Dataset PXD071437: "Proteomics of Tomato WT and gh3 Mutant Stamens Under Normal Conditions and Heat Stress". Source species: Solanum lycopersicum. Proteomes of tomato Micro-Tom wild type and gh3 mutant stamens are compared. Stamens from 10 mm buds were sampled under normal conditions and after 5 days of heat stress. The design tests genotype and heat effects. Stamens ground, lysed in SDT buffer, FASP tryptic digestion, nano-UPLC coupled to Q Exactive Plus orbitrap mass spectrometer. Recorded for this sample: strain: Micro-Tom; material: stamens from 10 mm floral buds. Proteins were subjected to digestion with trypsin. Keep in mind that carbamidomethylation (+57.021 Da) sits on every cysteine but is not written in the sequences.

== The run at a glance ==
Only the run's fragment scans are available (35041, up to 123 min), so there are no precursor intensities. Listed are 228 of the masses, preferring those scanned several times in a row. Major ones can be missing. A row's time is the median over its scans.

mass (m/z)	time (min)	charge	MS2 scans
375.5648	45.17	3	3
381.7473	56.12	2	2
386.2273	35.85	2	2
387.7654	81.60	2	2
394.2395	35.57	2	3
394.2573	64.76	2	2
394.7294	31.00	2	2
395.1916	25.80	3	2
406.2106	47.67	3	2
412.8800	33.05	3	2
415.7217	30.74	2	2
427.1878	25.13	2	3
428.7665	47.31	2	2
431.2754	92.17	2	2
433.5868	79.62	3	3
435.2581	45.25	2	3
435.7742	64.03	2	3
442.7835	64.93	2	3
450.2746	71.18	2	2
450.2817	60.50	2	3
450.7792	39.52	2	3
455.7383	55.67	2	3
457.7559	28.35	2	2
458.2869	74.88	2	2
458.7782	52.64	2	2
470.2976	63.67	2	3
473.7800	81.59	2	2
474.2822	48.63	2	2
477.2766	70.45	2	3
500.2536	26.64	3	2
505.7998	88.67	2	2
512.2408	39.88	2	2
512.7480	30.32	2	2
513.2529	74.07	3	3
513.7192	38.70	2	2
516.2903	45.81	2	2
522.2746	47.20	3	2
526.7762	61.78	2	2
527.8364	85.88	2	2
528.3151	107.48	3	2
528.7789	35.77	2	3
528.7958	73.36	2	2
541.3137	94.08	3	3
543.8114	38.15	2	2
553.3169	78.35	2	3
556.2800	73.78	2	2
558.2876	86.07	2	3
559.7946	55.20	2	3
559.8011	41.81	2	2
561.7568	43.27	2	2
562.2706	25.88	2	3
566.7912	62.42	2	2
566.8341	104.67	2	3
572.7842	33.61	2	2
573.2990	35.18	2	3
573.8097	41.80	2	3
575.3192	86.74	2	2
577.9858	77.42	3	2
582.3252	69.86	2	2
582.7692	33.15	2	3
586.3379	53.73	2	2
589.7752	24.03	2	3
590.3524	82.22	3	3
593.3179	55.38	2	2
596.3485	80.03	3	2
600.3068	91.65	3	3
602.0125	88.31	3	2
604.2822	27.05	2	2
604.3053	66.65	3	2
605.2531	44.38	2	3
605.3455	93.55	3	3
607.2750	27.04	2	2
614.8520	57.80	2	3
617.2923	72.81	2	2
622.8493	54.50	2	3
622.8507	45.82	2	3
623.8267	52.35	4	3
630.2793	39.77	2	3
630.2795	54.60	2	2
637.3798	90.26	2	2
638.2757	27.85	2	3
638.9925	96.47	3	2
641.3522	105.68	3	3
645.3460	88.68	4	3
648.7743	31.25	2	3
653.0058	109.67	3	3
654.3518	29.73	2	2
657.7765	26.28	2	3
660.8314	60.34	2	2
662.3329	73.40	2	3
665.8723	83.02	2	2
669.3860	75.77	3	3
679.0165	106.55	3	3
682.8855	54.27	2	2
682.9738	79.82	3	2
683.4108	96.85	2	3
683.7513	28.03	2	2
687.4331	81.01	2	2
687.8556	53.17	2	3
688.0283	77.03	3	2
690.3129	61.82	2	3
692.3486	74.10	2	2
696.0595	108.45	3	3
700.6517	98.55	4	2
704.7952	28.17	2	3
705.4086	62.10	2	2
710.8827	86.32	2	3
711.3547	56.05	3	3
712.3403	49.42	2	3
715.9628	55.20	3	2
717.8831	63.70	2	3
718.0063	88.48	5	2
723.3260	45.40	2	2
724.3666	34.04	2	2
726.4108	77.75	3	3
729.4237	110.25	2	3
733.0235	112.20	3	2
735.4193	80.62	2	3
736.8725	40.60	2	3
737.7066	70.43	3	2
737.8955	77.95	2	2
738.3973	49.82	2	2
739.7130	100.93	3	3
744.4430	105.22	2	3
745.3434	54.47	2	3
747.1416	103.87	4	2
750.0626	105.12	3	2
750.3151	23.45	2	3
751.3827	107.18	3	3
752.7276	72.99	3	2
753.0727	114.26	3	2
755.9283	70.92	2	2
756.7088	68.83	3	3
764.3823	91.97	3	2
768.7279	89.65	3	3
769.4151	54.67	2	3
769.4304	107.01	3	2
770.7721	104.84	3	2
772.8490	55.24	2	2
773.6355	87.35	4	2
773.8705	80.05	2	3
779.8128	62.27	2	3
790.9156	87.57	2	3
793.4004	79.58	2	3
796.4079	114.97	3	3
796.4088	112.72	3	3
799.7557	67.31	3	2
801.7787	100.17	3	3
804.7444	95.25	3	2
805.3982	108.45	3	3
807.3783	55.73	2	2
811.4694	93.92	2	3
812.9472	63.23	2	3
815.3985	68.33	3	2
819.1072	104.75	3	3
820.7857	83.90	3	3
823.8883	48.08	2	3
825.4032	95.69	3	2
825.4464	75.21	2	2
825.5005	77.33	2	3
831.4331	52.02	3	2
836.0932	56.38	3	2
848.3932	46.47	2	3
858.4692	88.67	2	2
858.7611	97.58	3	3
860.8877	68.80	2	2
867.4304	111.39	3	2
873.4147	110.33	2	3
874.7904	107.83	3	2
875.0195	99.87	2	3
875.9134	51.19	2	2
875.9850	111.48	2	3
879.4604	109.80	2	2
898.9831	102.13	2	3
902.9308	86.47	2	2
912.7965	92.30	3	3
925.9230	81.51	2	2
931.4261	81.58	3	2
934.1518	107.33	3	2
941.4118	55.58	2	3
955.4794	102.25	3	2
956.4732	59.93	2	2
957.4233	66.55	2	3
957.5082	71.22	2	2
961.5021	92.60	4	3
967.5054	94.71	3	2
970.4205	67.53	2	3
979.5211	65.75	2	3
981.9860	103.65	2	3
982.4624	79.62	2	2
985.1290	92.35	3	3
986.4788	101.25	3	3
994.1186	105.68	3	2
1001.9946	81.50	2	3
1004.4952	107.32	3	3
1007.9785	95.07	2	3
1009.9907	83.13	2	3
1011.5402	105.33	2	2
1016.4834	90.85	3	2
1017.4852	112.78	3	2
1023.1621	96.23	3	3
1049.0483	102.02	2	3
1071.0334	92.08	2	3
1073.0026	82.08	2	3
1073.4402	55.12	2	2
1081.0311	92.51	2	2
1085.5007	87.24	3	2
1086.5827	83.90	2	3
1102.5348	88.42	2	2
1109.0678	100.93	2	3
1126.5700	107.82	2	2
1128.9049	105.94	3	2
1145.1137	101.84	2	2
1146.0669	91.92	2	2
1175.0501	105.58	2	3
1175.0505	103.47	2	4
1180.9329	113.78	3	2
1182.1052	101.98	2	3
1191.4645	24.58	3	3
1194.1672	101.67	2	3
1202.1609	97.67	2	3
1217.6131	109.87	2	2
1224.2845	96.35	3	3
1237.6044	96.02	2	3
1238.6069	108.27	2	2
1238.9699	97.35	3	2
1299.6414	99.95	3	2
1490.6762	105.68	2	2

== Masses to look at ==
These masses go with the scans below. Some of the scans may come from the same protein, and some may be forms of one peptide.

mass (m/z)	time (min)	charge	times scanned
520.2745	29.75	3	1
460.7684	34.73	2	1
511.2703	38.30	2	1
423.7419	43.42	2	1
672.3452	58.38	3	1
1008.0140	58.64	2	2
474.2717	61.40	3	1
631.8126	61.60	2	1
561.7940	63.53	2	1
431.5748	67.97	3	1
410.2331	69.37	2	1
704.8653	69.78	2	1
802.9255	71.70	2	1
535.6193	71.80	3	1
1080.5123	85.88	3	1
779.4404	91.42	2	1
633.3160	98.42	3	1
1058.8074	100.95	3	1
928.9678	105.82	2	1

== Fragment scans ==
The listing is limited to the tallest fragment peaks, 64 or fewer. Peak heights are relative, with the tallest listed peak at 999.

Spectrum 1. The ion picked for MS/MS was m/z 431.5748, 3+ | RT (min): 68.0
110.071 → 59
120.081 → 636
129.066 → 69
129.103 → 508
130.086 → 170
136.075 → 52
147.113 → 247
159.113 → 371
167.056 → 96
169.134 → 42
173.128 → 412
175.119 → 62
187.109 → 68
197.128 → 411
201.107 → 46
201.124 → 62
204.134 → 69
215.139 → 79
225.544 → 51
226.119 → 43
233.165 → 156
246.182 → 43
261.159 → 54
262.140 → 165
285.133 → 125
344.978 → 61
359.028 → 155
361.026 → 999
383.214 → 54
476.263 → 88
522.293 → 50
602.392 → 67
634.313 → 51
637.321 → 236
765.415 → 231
Leading candidate: EIVSVKDFIDK [0.99]
Protein: 16 kDa subunit of oxygen evolving system of photosystem II (PsbQ, Q672Q6)
Labelled peaks:
imm(F): 120.081
y1-H2O+: 129.103
y1-NH3+: 130.086
y1+: 147.113
a2+: 215.139
y2+: 262.140
y6++: 383.214
y8++: 476.263
y4+: 522.293
y5+: 637.321
y6+: 765.415

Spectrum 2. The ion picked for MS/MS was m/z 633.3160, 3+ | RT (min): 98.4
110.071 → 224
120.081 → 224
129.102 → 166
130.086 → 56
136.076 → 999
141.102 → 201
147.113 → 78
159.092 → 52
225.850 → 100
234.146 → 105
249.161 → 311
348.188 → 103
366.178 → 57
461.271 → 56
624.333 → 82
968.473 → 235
Leading candidate: YLDLHELFNEYINSK [0.90]
Protein: Matrin-type domain-containing protein (LOC101254575, A0A3Q7FN63)
Labelled peaks:
imm(H): 110.071
imm(F): 120.081
y1-H2O+: 129.102
y1-NH3+: 130.086
imm(Y): 136.076
y1+: 147.113
y2+: 234.146
a2+: 249.161
y3+: 348.188
int DLH: 366.178
y4+: 461.271
y5+: 624.333

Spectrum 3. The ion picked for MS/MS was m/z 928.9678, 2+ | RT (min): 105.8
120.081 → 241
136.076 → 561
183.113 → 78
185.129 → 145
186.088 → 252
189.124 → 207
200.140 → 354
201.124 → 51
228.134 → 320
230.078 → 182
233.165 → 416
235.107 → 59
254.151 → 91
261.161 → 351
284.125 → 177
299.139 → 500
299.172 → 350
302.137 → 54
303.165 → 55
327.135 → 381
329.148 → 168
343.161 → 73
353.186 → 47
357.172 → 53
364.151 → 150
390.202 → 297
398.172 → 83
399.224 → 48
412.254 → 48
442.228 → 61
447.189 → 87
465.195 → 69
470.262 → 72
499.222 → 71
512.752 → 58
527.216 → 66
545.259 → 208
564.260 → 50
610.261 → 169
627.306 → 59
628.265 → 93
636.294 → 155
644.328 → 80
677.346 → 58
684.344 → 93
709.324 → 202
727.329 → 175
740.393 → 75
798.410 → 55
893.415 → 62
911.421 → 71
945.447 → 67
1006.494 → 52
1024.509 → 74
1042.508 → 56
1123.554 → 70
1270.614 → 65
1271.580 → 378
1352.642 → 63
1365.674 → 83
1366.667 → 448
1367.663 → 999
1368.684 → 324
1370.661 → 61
Leading candidate: YYAETVTTLNDVLANLG [0.99]
Protein: 16 kDa subunit of oxygen evolving system of photosystem II (PsbQ, Q672Q6)
Labelled peaks:
imm(Y): 136.076
y2+: 189.124
int AET-H2O: 284.125
a2+: 299.139
int LAN: 299.172
int AET: 302.137
y3+: 303.165
b2+: 327.135
int NDV: 329.148
int LND: 343.161
y4-NH3+: 357.172
int YAE: 364.151
b3+: 398.172
int DVLA: 399.224
int LANL: 412.254
int LNDV: 442.228
y5-NH3+: 470.262
a4+: 499.222
b4+: 527.216
b5-H2O+: 610.261
b5+: 628.265
b6-H2O+: 709.324
b6+: 727.329
y8-NH3+: 798.410
b8-H2O+: 911.421
b9-H2O+: 1024.509
b9+: 1042.508
b11+: 1271.580
b12-H2O+: 1352.642
b12+: 1370.661

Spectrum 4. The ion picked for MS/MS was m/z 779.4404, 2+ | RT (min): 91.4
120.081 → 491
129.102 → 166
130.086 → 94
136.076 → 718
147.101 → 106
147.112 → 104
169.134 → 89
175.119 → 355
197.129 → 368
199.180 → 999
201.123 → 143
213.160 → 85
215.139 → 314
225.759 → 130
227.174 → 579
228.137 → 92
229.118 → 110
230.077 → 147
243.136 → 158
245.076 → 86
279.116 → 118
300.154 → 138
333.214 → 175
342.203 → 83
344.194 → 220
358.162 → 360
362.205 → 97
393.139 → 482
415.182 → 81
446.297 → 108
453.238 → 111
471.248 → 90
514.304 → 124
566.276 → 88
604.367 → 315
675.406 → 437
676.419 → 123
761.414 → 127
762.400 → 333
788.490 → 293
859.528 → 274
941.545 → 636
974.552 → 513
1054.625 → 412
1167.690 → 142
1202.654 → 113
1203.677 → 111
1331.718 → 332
Leading candidate: LLEDLDALAGTISVK [0.99]
Protein: HotDog ACOT-type domain-containing protein (LOC101255027, A0A3Q7I312)
Labelled peaks:
y1-H2O+: 129.102
y1-NH3+: 130.086
y1+: 147.112
a2+: 199.180
b2+: 227.174
int LDA: 300.154
y3+: 333.214
int LED: 358.162
int DLDA: 415.182
y4+: 446.297
b4-H2O+: 453.238
b4+: 471.248
y6+: 604.367
y7+: 675.406
y8+: 788.490
y9+: 859.528
y10+: 974.552
y12+: 1202.654
y13+: 1331.718

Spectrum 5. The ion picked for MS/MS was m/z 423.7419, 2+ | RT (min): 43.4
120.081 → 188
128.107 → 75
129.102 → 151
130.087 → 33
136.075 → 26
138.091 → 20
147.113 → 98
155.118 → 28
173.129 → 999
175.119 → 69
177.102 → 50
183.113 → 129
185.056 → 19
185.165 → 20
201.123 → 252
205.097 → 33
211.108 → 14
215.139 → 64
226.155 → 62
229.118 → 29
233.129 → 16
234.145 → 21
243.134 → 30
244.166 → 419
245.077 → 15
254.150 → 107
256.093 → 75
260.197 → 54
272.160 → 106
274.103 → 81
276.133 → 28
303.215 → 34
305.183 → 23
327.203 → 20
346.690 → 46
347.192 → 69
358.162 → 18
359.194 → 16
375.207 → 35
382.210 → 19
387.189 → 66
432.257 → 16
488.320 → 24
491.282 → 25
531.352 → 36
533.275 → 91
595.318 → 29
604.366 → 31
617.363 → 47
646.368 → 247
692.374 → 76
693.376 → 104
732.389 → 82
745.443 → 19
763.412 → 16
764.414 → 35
Leading candidate: TVISAMPK [0.99]
Protein: 16 kDa subunit of oxygen evolving system of photosystem II (PsbQ, Q672Q6)
Labelled peaks:
y1-H2O+: 129.102
y1-NH3+: 130.087
y1+: 147.113
a2+: 173.129
b2-H2O+: 183.113
b2+: 201.123
y2-H2O+: 226.155
y2+: 244.166
int ISA-H2O: 254.150
int ISA: 272.160
y3+: 375.207
y5+: 533.275
Likely interfering peptide: EVAGFAPYEKR, 3+, precursor 422.89. Ions: y1+ 175.119, b2+ 229.118, y2+ 303.215, y3+ 432.257, y4+ 595.318, y5+ 692.374, y6+ 763.412

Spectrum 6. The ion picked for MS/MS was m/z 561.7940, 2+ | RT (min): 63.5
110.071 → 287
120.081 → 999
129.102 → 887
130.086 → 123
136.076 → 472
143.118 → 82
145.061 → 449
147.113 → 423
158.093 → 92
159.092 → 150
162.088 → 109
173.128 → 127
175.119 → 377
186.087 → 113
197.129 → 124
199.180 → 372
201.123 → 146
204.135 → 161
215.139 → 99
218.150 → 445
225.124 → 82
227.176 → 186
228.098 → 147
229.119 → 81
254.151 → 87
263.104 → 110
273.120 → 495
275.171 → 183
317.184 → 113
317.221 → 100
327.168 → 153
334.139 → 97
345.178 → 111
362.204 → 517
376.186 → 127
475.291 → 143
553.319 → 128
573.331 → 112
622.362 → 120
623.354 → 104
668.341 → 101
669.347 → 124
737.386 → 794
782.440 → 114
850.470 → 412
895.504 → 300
Leading candidate: SGQLDFLSAGK [0.99]
Protein: Protein GPR107 (LOC101247112, A0A3Q7FMM0)
Labelled peaks:
imm(F): 120.081
y1-H2O+: 129.102
y1-NH3+: 130.086
b2+: 145.061
y1+: 147.113
int GQ-CO: 158.093
int LS-CO: 173.128
int GQ: 186.087
int LS: 201.123
y2+: 204.135
int LD: 229.119
int DF: 263.104
b3+: 273.120
y3+: 275.171
y4-NH3+: 345.178
y4+: 362.204
int LDF: 376.186
y5+: 475.291
y6+: 622.362
y7+: 737.386
y8+: 850.470

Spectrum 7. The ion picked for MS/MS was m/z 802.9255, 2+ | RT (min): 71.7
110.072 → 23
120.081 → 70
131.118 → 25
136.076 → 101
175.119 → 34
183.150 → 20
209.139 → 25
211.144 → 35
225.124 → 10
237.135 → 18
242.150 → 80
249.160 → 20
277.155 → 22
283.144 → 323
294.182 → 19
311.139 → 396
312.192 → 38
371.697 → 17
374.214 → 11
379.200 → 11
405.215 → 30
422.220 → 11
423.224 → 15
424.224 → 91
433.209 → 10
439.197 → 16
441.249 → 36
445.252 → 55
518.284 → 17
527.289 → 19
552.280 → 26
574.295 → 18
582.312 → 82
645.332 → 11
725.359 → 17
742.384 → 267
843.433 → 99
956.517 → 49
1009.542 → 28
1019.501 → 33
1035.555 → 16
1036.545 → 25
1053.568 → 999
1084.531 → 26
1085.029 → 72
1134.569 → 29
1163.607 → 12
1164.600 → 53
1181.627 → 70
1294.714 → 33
Leading candidate: FYLQPLTPAEAAQR [0.99]
Protein: 16 kDa subunit of oxygen evolving system of photosystem II (PsbQ, Q672Q6)
Labelled peaks:
imm(F): 120.081
imm(Y): 136.076
y1+: 175.119
int PL-CO: 183.150
int PL: 211.144
int LQ: 242.150
int YL-CO: 249.160
int YL: 277.155
a2+: 283.144
int PLT-H2O: 294.182
b2+: 311.139
int PLT: 312.192
y7++: 371.697
y3+: 374.214
int YLQ: 405.215
y8++: 422.220
b3+: 424.224
y4+: 445.252
y10-H2O++: 518.284
y10++: 527.289
b4+: 552.280
y5+: 574.295
y11-H2O++: 582.312
y6+: 645.332
y7-NH3+: 725.359
y7+: 742.384
y8+: 843.433
y9+: 956.517
y10-H2O+: 1035.555
y10-NH3+: 1036.545
y10+: 1053.568
y11-H2O+: 1163.607
y11-NH3+: 1164.600
y11+: 1181.627
y12+: 1294.714

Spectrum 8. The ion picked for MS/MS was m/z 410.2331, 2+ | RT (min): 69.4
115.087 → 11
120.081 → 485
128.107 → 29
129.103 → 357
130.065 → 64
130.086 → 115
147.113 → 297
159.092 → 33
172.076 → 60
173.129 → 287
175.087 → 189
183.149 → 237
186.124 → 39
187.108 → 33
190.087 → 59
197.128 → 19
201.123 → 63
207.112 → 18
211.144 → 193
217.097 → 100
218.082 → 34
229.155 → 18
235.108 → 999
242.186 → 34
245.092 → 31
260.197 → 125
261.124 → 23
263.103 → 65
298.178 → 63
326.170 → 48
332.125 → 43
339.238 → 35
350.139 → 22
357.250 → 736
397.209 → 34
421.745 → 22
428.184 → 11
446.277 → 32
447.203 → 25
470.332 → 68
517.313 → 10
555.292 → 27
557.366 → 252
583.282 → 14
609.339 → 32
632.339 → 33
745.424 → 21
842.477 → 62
Leading candidate: DFSLPLK [0.99]
Protein: 16 kDa subunit of oxygen evolving system of photosystem II (PsbQ, Q672Q6)
Labelled peaks:
imm(F): 120.081
y1-H2O+: 129.103
y1-NH3+: 130.086
y1+: 147.113
int SL-CO: 173.129
int LP-CO: 183.149
int SL: 201.123
int LP: 211.144
a2+: 235.108
y2-H2O+: 242.186
b2-H2O+: 245.092
y2+: 260.197
b2+: 263.103
int SLP: 298.178
b3-H2O+: 332.125
y3-H2O+: 339.238
b3+: 350.139
y3+: 357.250
y4+: 470.332
y5+: 557.366

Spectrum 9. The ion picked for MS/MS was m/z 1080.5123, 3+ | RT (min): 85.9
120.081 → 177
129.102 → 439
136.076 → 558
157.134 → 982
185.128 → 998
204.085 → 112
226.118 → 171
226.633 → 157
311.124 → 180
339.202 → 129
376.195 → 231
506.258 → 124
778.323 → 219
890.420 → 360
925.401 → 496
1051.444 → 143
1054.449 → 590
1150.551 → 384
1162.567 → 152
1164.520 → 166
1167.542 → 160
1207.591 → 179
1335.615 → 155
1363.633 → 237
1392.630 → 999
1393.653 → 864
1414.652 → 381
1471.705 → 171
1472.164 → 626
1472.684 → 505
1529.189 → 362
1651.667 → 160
Leading candidate: AIIDTGDEYEQLLKEEPQIEFSGEEGSGR [0.90]
Protein: Matrin-type domain-containing protein (LOC101254575, A0A3Q7FN63)
Labelled peaks:
imm(F): 120.081
imm(Y): 136.076
a2+: 157.134
b2+: 185.128
int PQ: 226.118
int PQI: 339.202
y4+: 376.195
y8+: 778.323
y9+: 925.401
y10+: 1054.449
y11+: 1167.542
y24++: 1363.633
y13+: 1392.630

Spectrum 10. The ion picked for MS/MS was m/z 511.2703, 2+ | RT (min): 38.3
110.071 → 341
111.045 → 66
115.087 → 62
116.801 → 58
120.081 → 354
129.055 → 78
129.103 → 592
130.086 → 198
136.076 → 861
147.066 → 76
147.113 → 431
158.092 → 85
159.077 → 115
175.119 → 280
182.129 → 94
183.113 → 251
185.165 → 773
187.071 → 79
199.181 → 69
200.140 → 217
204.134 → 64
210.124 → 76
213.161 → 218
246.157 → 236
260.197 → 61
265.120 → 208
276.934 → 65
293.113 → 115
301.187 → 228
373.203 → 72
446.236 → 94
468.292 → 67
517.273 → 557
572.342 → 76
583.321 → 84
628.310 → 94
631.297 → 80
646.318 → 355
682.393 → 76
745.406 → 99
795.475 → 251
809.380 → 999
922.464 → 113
Leading candidate: VLYEAAEAR [0.99]
Protein: HotDog ACOT-type domain-containing protein (LOC101255027, A0A3Q7I312)
Labelled peaks:
imm(Y): 136.076
y1-NH3+: 158.092
y1+: 175.119
a2+: 185.165
b2+: 213.161
y2+: 246.157
int YE-CO: 265.120
int YE: 293.113
y4+: 446.236
y5+: 517.273
y6-H2O+: 628.310
y6+: 646.318
y7+: 809.380
y8+: 922.464

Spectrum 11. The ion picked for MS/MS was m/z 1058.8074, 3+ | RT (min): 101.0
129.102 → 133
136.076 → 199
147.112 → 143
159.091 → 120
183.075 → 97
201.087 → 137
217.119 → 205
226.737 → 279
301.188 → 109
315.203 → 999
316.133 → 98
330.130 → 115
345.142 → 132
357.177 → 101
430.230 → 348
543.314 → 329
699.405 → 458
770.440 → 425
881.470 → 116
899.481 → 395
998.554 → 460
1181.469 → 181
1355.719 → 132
Leading candidate: none found

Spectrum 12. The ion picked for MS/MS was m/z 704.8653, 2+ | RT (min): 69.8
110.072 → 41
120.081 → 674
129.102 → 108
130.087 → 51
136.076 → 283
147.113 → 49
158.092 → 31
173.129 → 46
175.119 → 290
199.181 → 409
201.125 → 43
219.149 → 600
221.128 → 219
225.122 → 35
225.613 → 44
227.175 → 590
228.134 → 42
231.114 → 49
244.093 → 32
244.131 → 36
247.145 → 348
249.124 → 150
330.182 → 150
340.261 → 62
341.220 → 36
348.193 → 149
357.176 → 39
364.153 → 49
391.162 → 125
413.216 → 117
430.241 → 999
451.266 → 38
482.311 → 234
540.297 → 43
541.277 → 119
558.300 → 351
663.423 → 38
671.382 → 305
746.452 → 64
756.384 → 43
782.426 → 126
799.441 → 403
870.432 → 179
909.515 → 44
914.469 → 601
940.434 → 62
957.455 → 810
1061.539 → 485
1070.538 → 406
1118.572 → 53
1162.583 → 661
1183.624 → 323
Leading candidate: VFTFDQLQPSAR [0.99]
Protein: Protein GPR107 (LOC101247112, A0A3Q7FMM0)
Labelled peaks:
imm(F): 120.081
y1-NH3+: 158.092
y1+: 175.119
a2+: 219.149
int FT-CO: 221.128
int FT-H2O: 231.114
int DQ: 244.093
b2+: 247.145
int FT: 249.124
b3-H2O+: 330.182
b3+: 348.193
int DQL: 357.176
int TFD: 364.153
int FDQ: 391.162
y4-NH3+: 413.216
y4+: 430.241
y5-NH3+: 541.277
y5+: 558.300
y6+: 671.382
y7+: 799.441
y8+: 914.469
y9+: 1061.539
y10+: 1162.583
Likely interfering peptide: LILISNNCPPLR, 2+, precursor 705.40. Ions: b2+ 227.175, b3+ 340.261, y4+ 482.311, y6+ 756.384, y8+ 957.455, y9+ 1070.538, y10+ 1183.624

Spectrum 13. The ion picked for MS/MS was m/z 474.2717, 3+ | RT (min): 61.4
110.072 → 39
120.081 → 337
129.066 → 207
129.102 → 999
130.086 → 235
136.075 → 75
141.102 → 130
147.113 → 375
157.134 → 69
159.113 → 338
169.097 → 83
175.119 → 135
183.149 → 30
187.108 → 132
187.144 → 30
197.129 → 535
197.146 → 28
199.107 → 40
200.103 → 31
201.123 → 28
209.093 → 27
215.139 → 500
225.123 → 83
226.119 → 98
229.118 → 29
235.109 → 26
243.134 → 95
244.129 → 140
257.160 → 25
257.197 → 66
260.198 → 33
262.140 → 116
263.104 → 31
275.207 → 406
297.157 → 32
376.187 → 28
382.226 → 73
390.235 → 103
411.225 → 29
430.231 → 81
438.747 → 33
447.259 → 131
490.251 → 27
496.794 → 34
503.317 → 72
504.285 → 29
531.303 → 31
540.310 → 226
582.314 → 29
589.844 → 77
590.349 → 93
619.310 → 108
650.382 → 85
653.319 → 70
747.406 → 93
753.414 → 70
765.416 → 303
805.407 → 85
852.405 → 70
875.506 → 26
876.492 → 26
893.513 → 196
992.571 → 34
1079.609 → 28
Relative to scan 1, this peptide measures about 128.09 Da heavier. The peaks in common include scan 1's y1+. Moved by the same mass, divided by the ion's charge: scan 1's y2+ to 390.235 (y3+ here), y4+ to 650.382 (y5+ here), y5+ to 765.416 (y6+ here), y6+ to 893.513 (y7+ here), y6++ to 447.259 (y7++ here).
Leading candidate: EIVSVKDFIDKK [0.99]
Protein: 16 kDa subunit of oxygen evolving system of photosystem II (PsbQ, Q672Q6)
Labelled peaks:
imm(F): 120.081
y1-H2O+: 129.102
y1-NH3+: 130.086
y1+: 147.113
y3-NH3++: 187.108
int ID-CO: 201.123
a2+: 215.139
b2-H2O+: 225.123
int ID: 229.118
int DF-CO: 235.109
b2+: 243.134
int KD: 244.129
y2-H2O+: 257.197
int DF: 263.104
y2+: 275.207
int DFI: 376.187
y3+: 390.235
b4-H2O+: 411.225
int SVKD: 430.231
y7-NH3++: 438.747
y7++: 447.259
y8++: 496.794
y4+: 503.317
int KDFI: 504.285
y9-H2O++: 531.303
y9++: 540.310
y10++: 589.844
y10++ isotope: 590.349
y5+: 650.382
y6-H2O+: 747.406
b7-H2O+: 753.414
y6+: 765.416
y7-H2O+: 875.506
y7-NH3+: 876.492
y7+: 893.513
y8+: 992.571
y9+: 1079.609

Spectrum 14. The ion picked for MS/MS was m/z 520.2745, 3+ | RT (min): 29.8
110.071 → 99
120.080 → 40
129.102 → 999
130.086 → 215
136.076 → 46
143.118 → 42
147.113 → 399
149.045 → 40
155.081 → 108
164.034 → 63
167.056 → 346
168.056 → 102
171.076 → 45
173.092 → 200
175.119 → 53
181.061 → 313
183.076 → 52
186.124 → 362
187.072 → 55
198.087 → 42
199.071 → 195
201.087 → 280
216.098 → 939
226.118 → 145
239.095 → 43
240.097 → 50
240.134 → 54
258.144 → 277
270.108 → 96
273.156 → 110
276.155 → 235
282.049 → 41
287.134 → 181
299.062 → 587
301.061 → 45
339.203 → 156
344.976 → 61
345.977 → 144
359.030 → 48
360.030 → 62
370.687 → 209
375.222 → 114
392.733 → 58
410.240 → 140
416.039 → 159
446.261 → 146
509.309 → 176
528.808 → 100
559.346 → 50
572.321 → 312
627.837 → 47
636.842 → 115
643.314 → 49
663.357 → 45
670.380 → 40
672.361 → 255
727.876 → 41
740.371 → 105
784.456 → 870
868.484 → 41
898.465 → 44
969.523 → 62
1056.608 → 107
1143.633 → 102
Leading candidate: unknown

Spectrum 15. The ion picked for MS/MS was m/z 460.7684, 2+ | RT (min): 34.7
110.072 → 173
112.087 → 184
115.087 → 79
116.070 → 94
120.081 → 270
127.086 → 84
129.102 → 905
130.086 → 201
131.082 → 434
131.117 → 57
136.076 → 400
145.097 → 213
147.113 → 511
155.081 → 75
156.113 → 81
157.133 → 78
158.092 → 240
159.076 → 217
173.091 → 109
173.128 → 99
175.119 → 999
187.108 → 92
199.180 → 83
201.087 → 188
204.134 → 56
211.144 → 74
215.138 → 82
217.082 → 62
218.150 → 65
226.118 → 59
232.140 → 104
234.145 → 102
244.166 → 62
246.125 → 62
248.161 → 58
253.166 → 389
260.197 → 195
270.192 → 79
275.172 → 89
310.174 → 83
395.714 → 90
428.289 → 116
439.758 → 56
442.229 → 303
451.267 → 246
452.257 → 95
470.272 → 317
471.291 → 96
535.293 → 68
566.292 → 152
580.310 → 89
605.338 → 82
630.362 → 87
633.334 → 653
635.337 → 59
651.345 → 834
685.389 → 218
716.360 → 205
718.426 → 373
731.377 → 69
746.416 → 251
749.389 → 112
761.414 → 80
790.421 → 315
Leading candidate: LRAEYLR [0.99]
Protein: 16 kDa subunit of oxygen evolving system of photosystem II (PsbQ, Q672Q6)
Labelled peaks:
imm(R-NH3): 112.087
imm(Y): 136.076
y1-NH3+: 158.092
int AE-CO: 173.091
y1+: 175.119
int AE: 201.087
b2-NH3+: 253.166
b2+: 270.192
y6-NH3++: 395.714
y3+: 451.267
precursor-NH3++: 452.257
b4+: 470.272
y4+: 580.310
a5+: 605.338
b5+: 633.334
y5+: 651.345
a6+: 718.426
b6+: 746.416
y6-NH3+: 790.421

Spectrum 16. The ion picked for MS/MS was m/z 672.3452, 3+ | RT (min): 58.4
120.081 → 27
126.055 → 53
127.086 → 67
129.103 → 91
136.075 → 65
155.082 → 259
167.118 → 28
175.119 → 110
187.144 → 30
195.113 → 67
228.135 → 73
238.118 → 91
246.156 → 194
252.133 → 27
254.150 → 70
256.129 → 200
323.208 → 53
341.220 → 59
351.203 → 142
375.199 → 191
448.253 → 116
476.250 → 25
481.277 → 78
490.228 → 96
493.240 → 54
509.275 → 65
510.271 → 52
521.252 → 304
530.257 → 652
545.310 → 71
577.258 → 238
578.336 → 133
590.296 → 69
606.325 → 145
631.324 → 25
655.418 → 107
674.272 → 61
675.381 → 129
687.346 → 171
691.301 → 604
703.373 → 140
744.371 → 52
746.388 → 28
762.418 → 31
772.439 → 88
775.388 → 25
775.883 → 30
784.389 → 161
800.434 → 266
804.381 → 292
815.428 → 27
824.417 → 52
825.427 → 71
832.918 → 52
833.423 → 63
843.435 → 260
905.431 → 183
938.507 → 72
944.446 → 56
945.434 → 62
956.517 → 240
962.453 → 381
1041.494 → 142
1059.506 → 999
Leading candidate: VGPPPPPSGGLPGTLNSDEAR [0.99]
Protein: 16 kDa subunit of oxygen evolving system of photosystem II (PsbQ, Q672Q6)
Labelled peaks:
int GP-CO: 127.086
a2+: 129.103
int GP: 155.082
int PP-CO: 167.118
y1+: 175.119
int PP: 195.113
int LN: 228.135
int PGT-H2O: 238.118
y2+: 246.156
int GPP: 252.133
b3+: 254.150
int PGT: 256.129
a4+: 323.208
b4+: 351.203
y3+: 375.199
b5+: 448.253
int PPPPS: 476.250
y4+: 490.228
int PPPSGG: 493.240
int PPSGGL: 509.275
y10-H2O++: 521.252
y10++: 530.257
b6+: 545.310
y5+: 577.258
y6-NH3+: 674.272
y6+: 691.301
y16-H2O++: 775.388
y16-NH3++: 775.883
y16++: 784.389
y7+: 804.381
b10-H2O+: 825.427
y17++: 832.918
y17++ isotope: 833.423
b10+: 843.435
y8+: 905.431
b11-H2O+: 938.507
y9-H2O+: 944.446
y9-NH3+: 945.434
b11+: 956.517
y9+: 962.453
y10-H2O+: 1041.494
y10+: 1059.506

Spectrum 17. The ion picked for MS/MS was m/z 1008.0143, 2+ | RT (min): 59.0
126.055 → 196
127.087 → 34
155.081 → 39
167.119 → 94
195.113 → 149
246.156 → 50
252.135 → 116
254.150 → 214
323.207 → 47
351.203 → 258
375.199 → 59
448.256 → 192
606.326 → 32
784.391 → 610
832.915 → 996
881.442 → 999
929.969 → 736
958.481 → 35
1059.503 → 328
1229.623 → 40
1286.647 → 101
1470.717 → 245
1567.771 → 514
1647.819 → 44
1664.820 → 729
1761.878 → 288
Same neutral mass as scan 16, at another charge. Recurring here: that scan's b3+, b4+, b5+, y2+, y3+, y10+, y16++ and y17++.
Leading candidate: VGPPPPPSGGLPGTLNSDEAR [0.99]
Protein: 16 kDa subunit of oxygen evolving system of photosystem II (PsbQ, Q672Q6)
Labelled peaks:
int GP-CO: 127.087
int GP: 155.081
int PP-CO: 167.119
int PP: 195.113
y2+: 246.156
int GPP: 252.135
b3+: 254.150
a4+: 323.207
b4+: 351.203
y3+: 375.199
b5+: 448.256
y16++: 784.391
y17++: 832.915
y18++: 881.442
y19++: 929.969
y20++: 958.481
y10+: 1059.503
y12+: 1229.623
y15+: 1470.717
y16+: 1567.771
y17+: 1664.820
y18+: 1761.878

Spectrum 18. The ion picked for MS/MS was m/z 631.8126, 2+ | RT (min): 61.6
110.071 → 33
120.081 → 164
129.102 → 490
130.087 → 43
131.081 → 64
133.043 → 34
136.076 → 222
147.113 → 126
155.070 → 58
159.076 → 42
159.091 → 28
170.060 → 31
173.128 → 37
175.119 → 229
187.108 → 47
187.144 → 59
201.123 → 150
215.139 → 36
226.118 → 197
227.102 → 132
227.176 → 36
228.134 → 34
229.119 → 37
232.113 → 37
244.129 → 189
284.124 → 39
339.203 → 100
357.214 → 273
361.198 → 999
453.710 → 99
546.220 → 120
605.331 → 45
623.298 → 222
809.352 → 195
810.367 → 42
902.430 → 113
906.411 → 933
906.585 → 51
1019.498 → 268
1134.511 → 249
Leading candidate: KTCDWKSLPGA [0.90]
Protein: Uncharacterized protein (A0A3Q7FNM6)
Labelled peaks:
imm(C(cam)): 133.043
imm(W): 159.091
y3-H2O+: 226.118
y3+: 244.129
y4-H2O+: 339.203
y4+: 357.214
b7++: 453.710
precursor-NH3++: 623.298
b7+: 906.411
b8+: 1019.498

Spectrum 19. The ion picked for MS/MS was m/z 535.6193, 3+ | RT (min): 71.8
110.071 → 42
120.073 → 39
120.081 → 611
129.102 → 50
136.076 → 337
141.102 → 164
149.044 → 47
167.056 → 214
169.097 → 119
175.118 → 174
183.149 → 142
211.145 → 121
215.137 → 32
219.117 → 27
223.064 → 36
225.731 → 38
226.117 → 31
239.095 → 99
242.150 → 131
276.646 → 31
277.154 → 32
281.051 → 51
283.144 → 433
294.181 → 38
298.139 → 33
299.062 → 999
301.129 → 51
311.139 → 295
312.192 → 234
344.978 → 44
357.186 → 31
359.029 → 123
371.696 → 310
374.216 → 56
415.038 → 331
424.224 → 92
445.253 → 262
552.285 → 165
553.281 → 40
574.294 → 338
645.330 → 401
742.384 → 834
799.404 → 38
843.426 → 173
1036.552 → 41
The same neutral mass as scan 7, in a different charge state and at about the same time. The peaks in common include that scan's y1+, y3+, y4+, y5+, y6+, y7+, y7++ and y8+.
Leading candidate: FYLQPLTPAEAAQR [0.99]
Protein: 16 kDa subunit of oxygen evolving system of photosystem II (PsbQ, Q672Q6)
Labelled peaks:
imm(F): 120.081
imm(Y): 136.076
int PA-CO: 141.102
int PA: 169.097
y1+: 175.118
int PL-CO: 183.149
int PL: 211.145
int LT: 215.137
int QP: 226.117
int LQ: 242.150
int YL: 277.154
a2+: 283.144
int PLT-H2O: 294.181
int PAE: 298.139
b2+: 311.139
int PLT: 312.192
y3-NH3+: 357.186
y7++: 371.696
y3+: 374.216
b3+: 424.224
y4+: 445.253
b4+: 552.285
y5+: 574.294
y6+: 645.330
y7+: 742.384
y8+: 843.426
y10-NH3+: 1036.552

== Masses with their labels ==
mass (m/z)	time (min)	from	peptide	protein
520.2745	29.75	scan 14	unknown	-
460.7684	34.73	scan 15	LRAEYLR	PsbQ
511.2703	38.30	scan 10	VLYEAAEAR	HotDog ACOT-type domain-containing protein (A0A3Q7I312)
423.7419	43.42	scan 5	TVISAMPK	PsbQ
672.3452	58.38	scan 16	VGPPPPPSGGLPGTLNSDEAR	PsbQ
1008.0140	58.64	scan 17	VGPPPPPSGGLPGTLNSDEAR	PsbQ
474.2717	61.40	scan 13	EIVSVKDFIDKK	PsbQ
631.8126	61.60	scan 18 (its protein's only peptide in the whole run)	KTCDWKSLPGA	Uncharacterized protein (A0A3Q7FNM6) (rests on one peptide)
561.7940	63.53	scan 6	SGQLDFLSAGK	Protein GPR107 (A0A3Q7FMM0)
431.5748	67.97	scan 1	EIVSVKDFIDK	PsbQ
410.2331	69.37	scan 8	DFSLPLK	PsbQ
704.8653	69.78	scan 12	VFTFDQLQPSAR	Protein GPR107 (A0A3Q7FMM0)
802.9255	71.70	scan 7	FYLQPLTPAEAAQR	PsbQ
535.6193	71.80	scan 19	FYLQPLTPAEAAQR	PsbQ
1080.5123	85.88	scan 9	AIIDTGDEYEQLLKEEPQIEFSGEEGSGR	Matrin-type domain-containing protein (A0A3Q7FN63)
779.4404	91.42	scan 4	LLEDLDALAGTISVK	HotDog ACOT-type domain-containing protein (A0A3Q7I312)
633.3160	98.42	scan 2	YLDLHELFNEYINSK	Matrin-type domain-containing protein (A0A3Q7FN63)
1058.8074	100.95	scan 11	unknown	-
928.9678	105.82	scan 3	YYAETVTTLNDVLANLG	PsbQ

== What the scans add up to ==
- Scans 1, 3, 5, 7, 8, 13, 15, 16, 17 and 19: 8 peptides of 16 kDa subunit of oxygen evolving system of photosystem II (PsbQ, Q672Q6). These scans cover residues 89-116, 119-132, 139-150, 161-167, 172-179 and 214-230 of its 230 residues.
- Scans 2 and 9: 2 peptides of Matrin-type domain-containing protein (LOC101254575, A0A3Q7FN63). These scans cover residues 109-152 of its 509 residues.
- Scans 4 and 10: 2 peptides of HotDog ACOT-type domain-containing protein (LOC101255027, A0A3Q7I312). These scans cover residues 145-159 and 260-268 of its 479 residues.
- Scans 6 and 12: 2 peptides of Protein GPR107 (LOC101247112, A0A3Q7FMM0). These scans cover residues 108-119 and 161-171 of its 440 residues.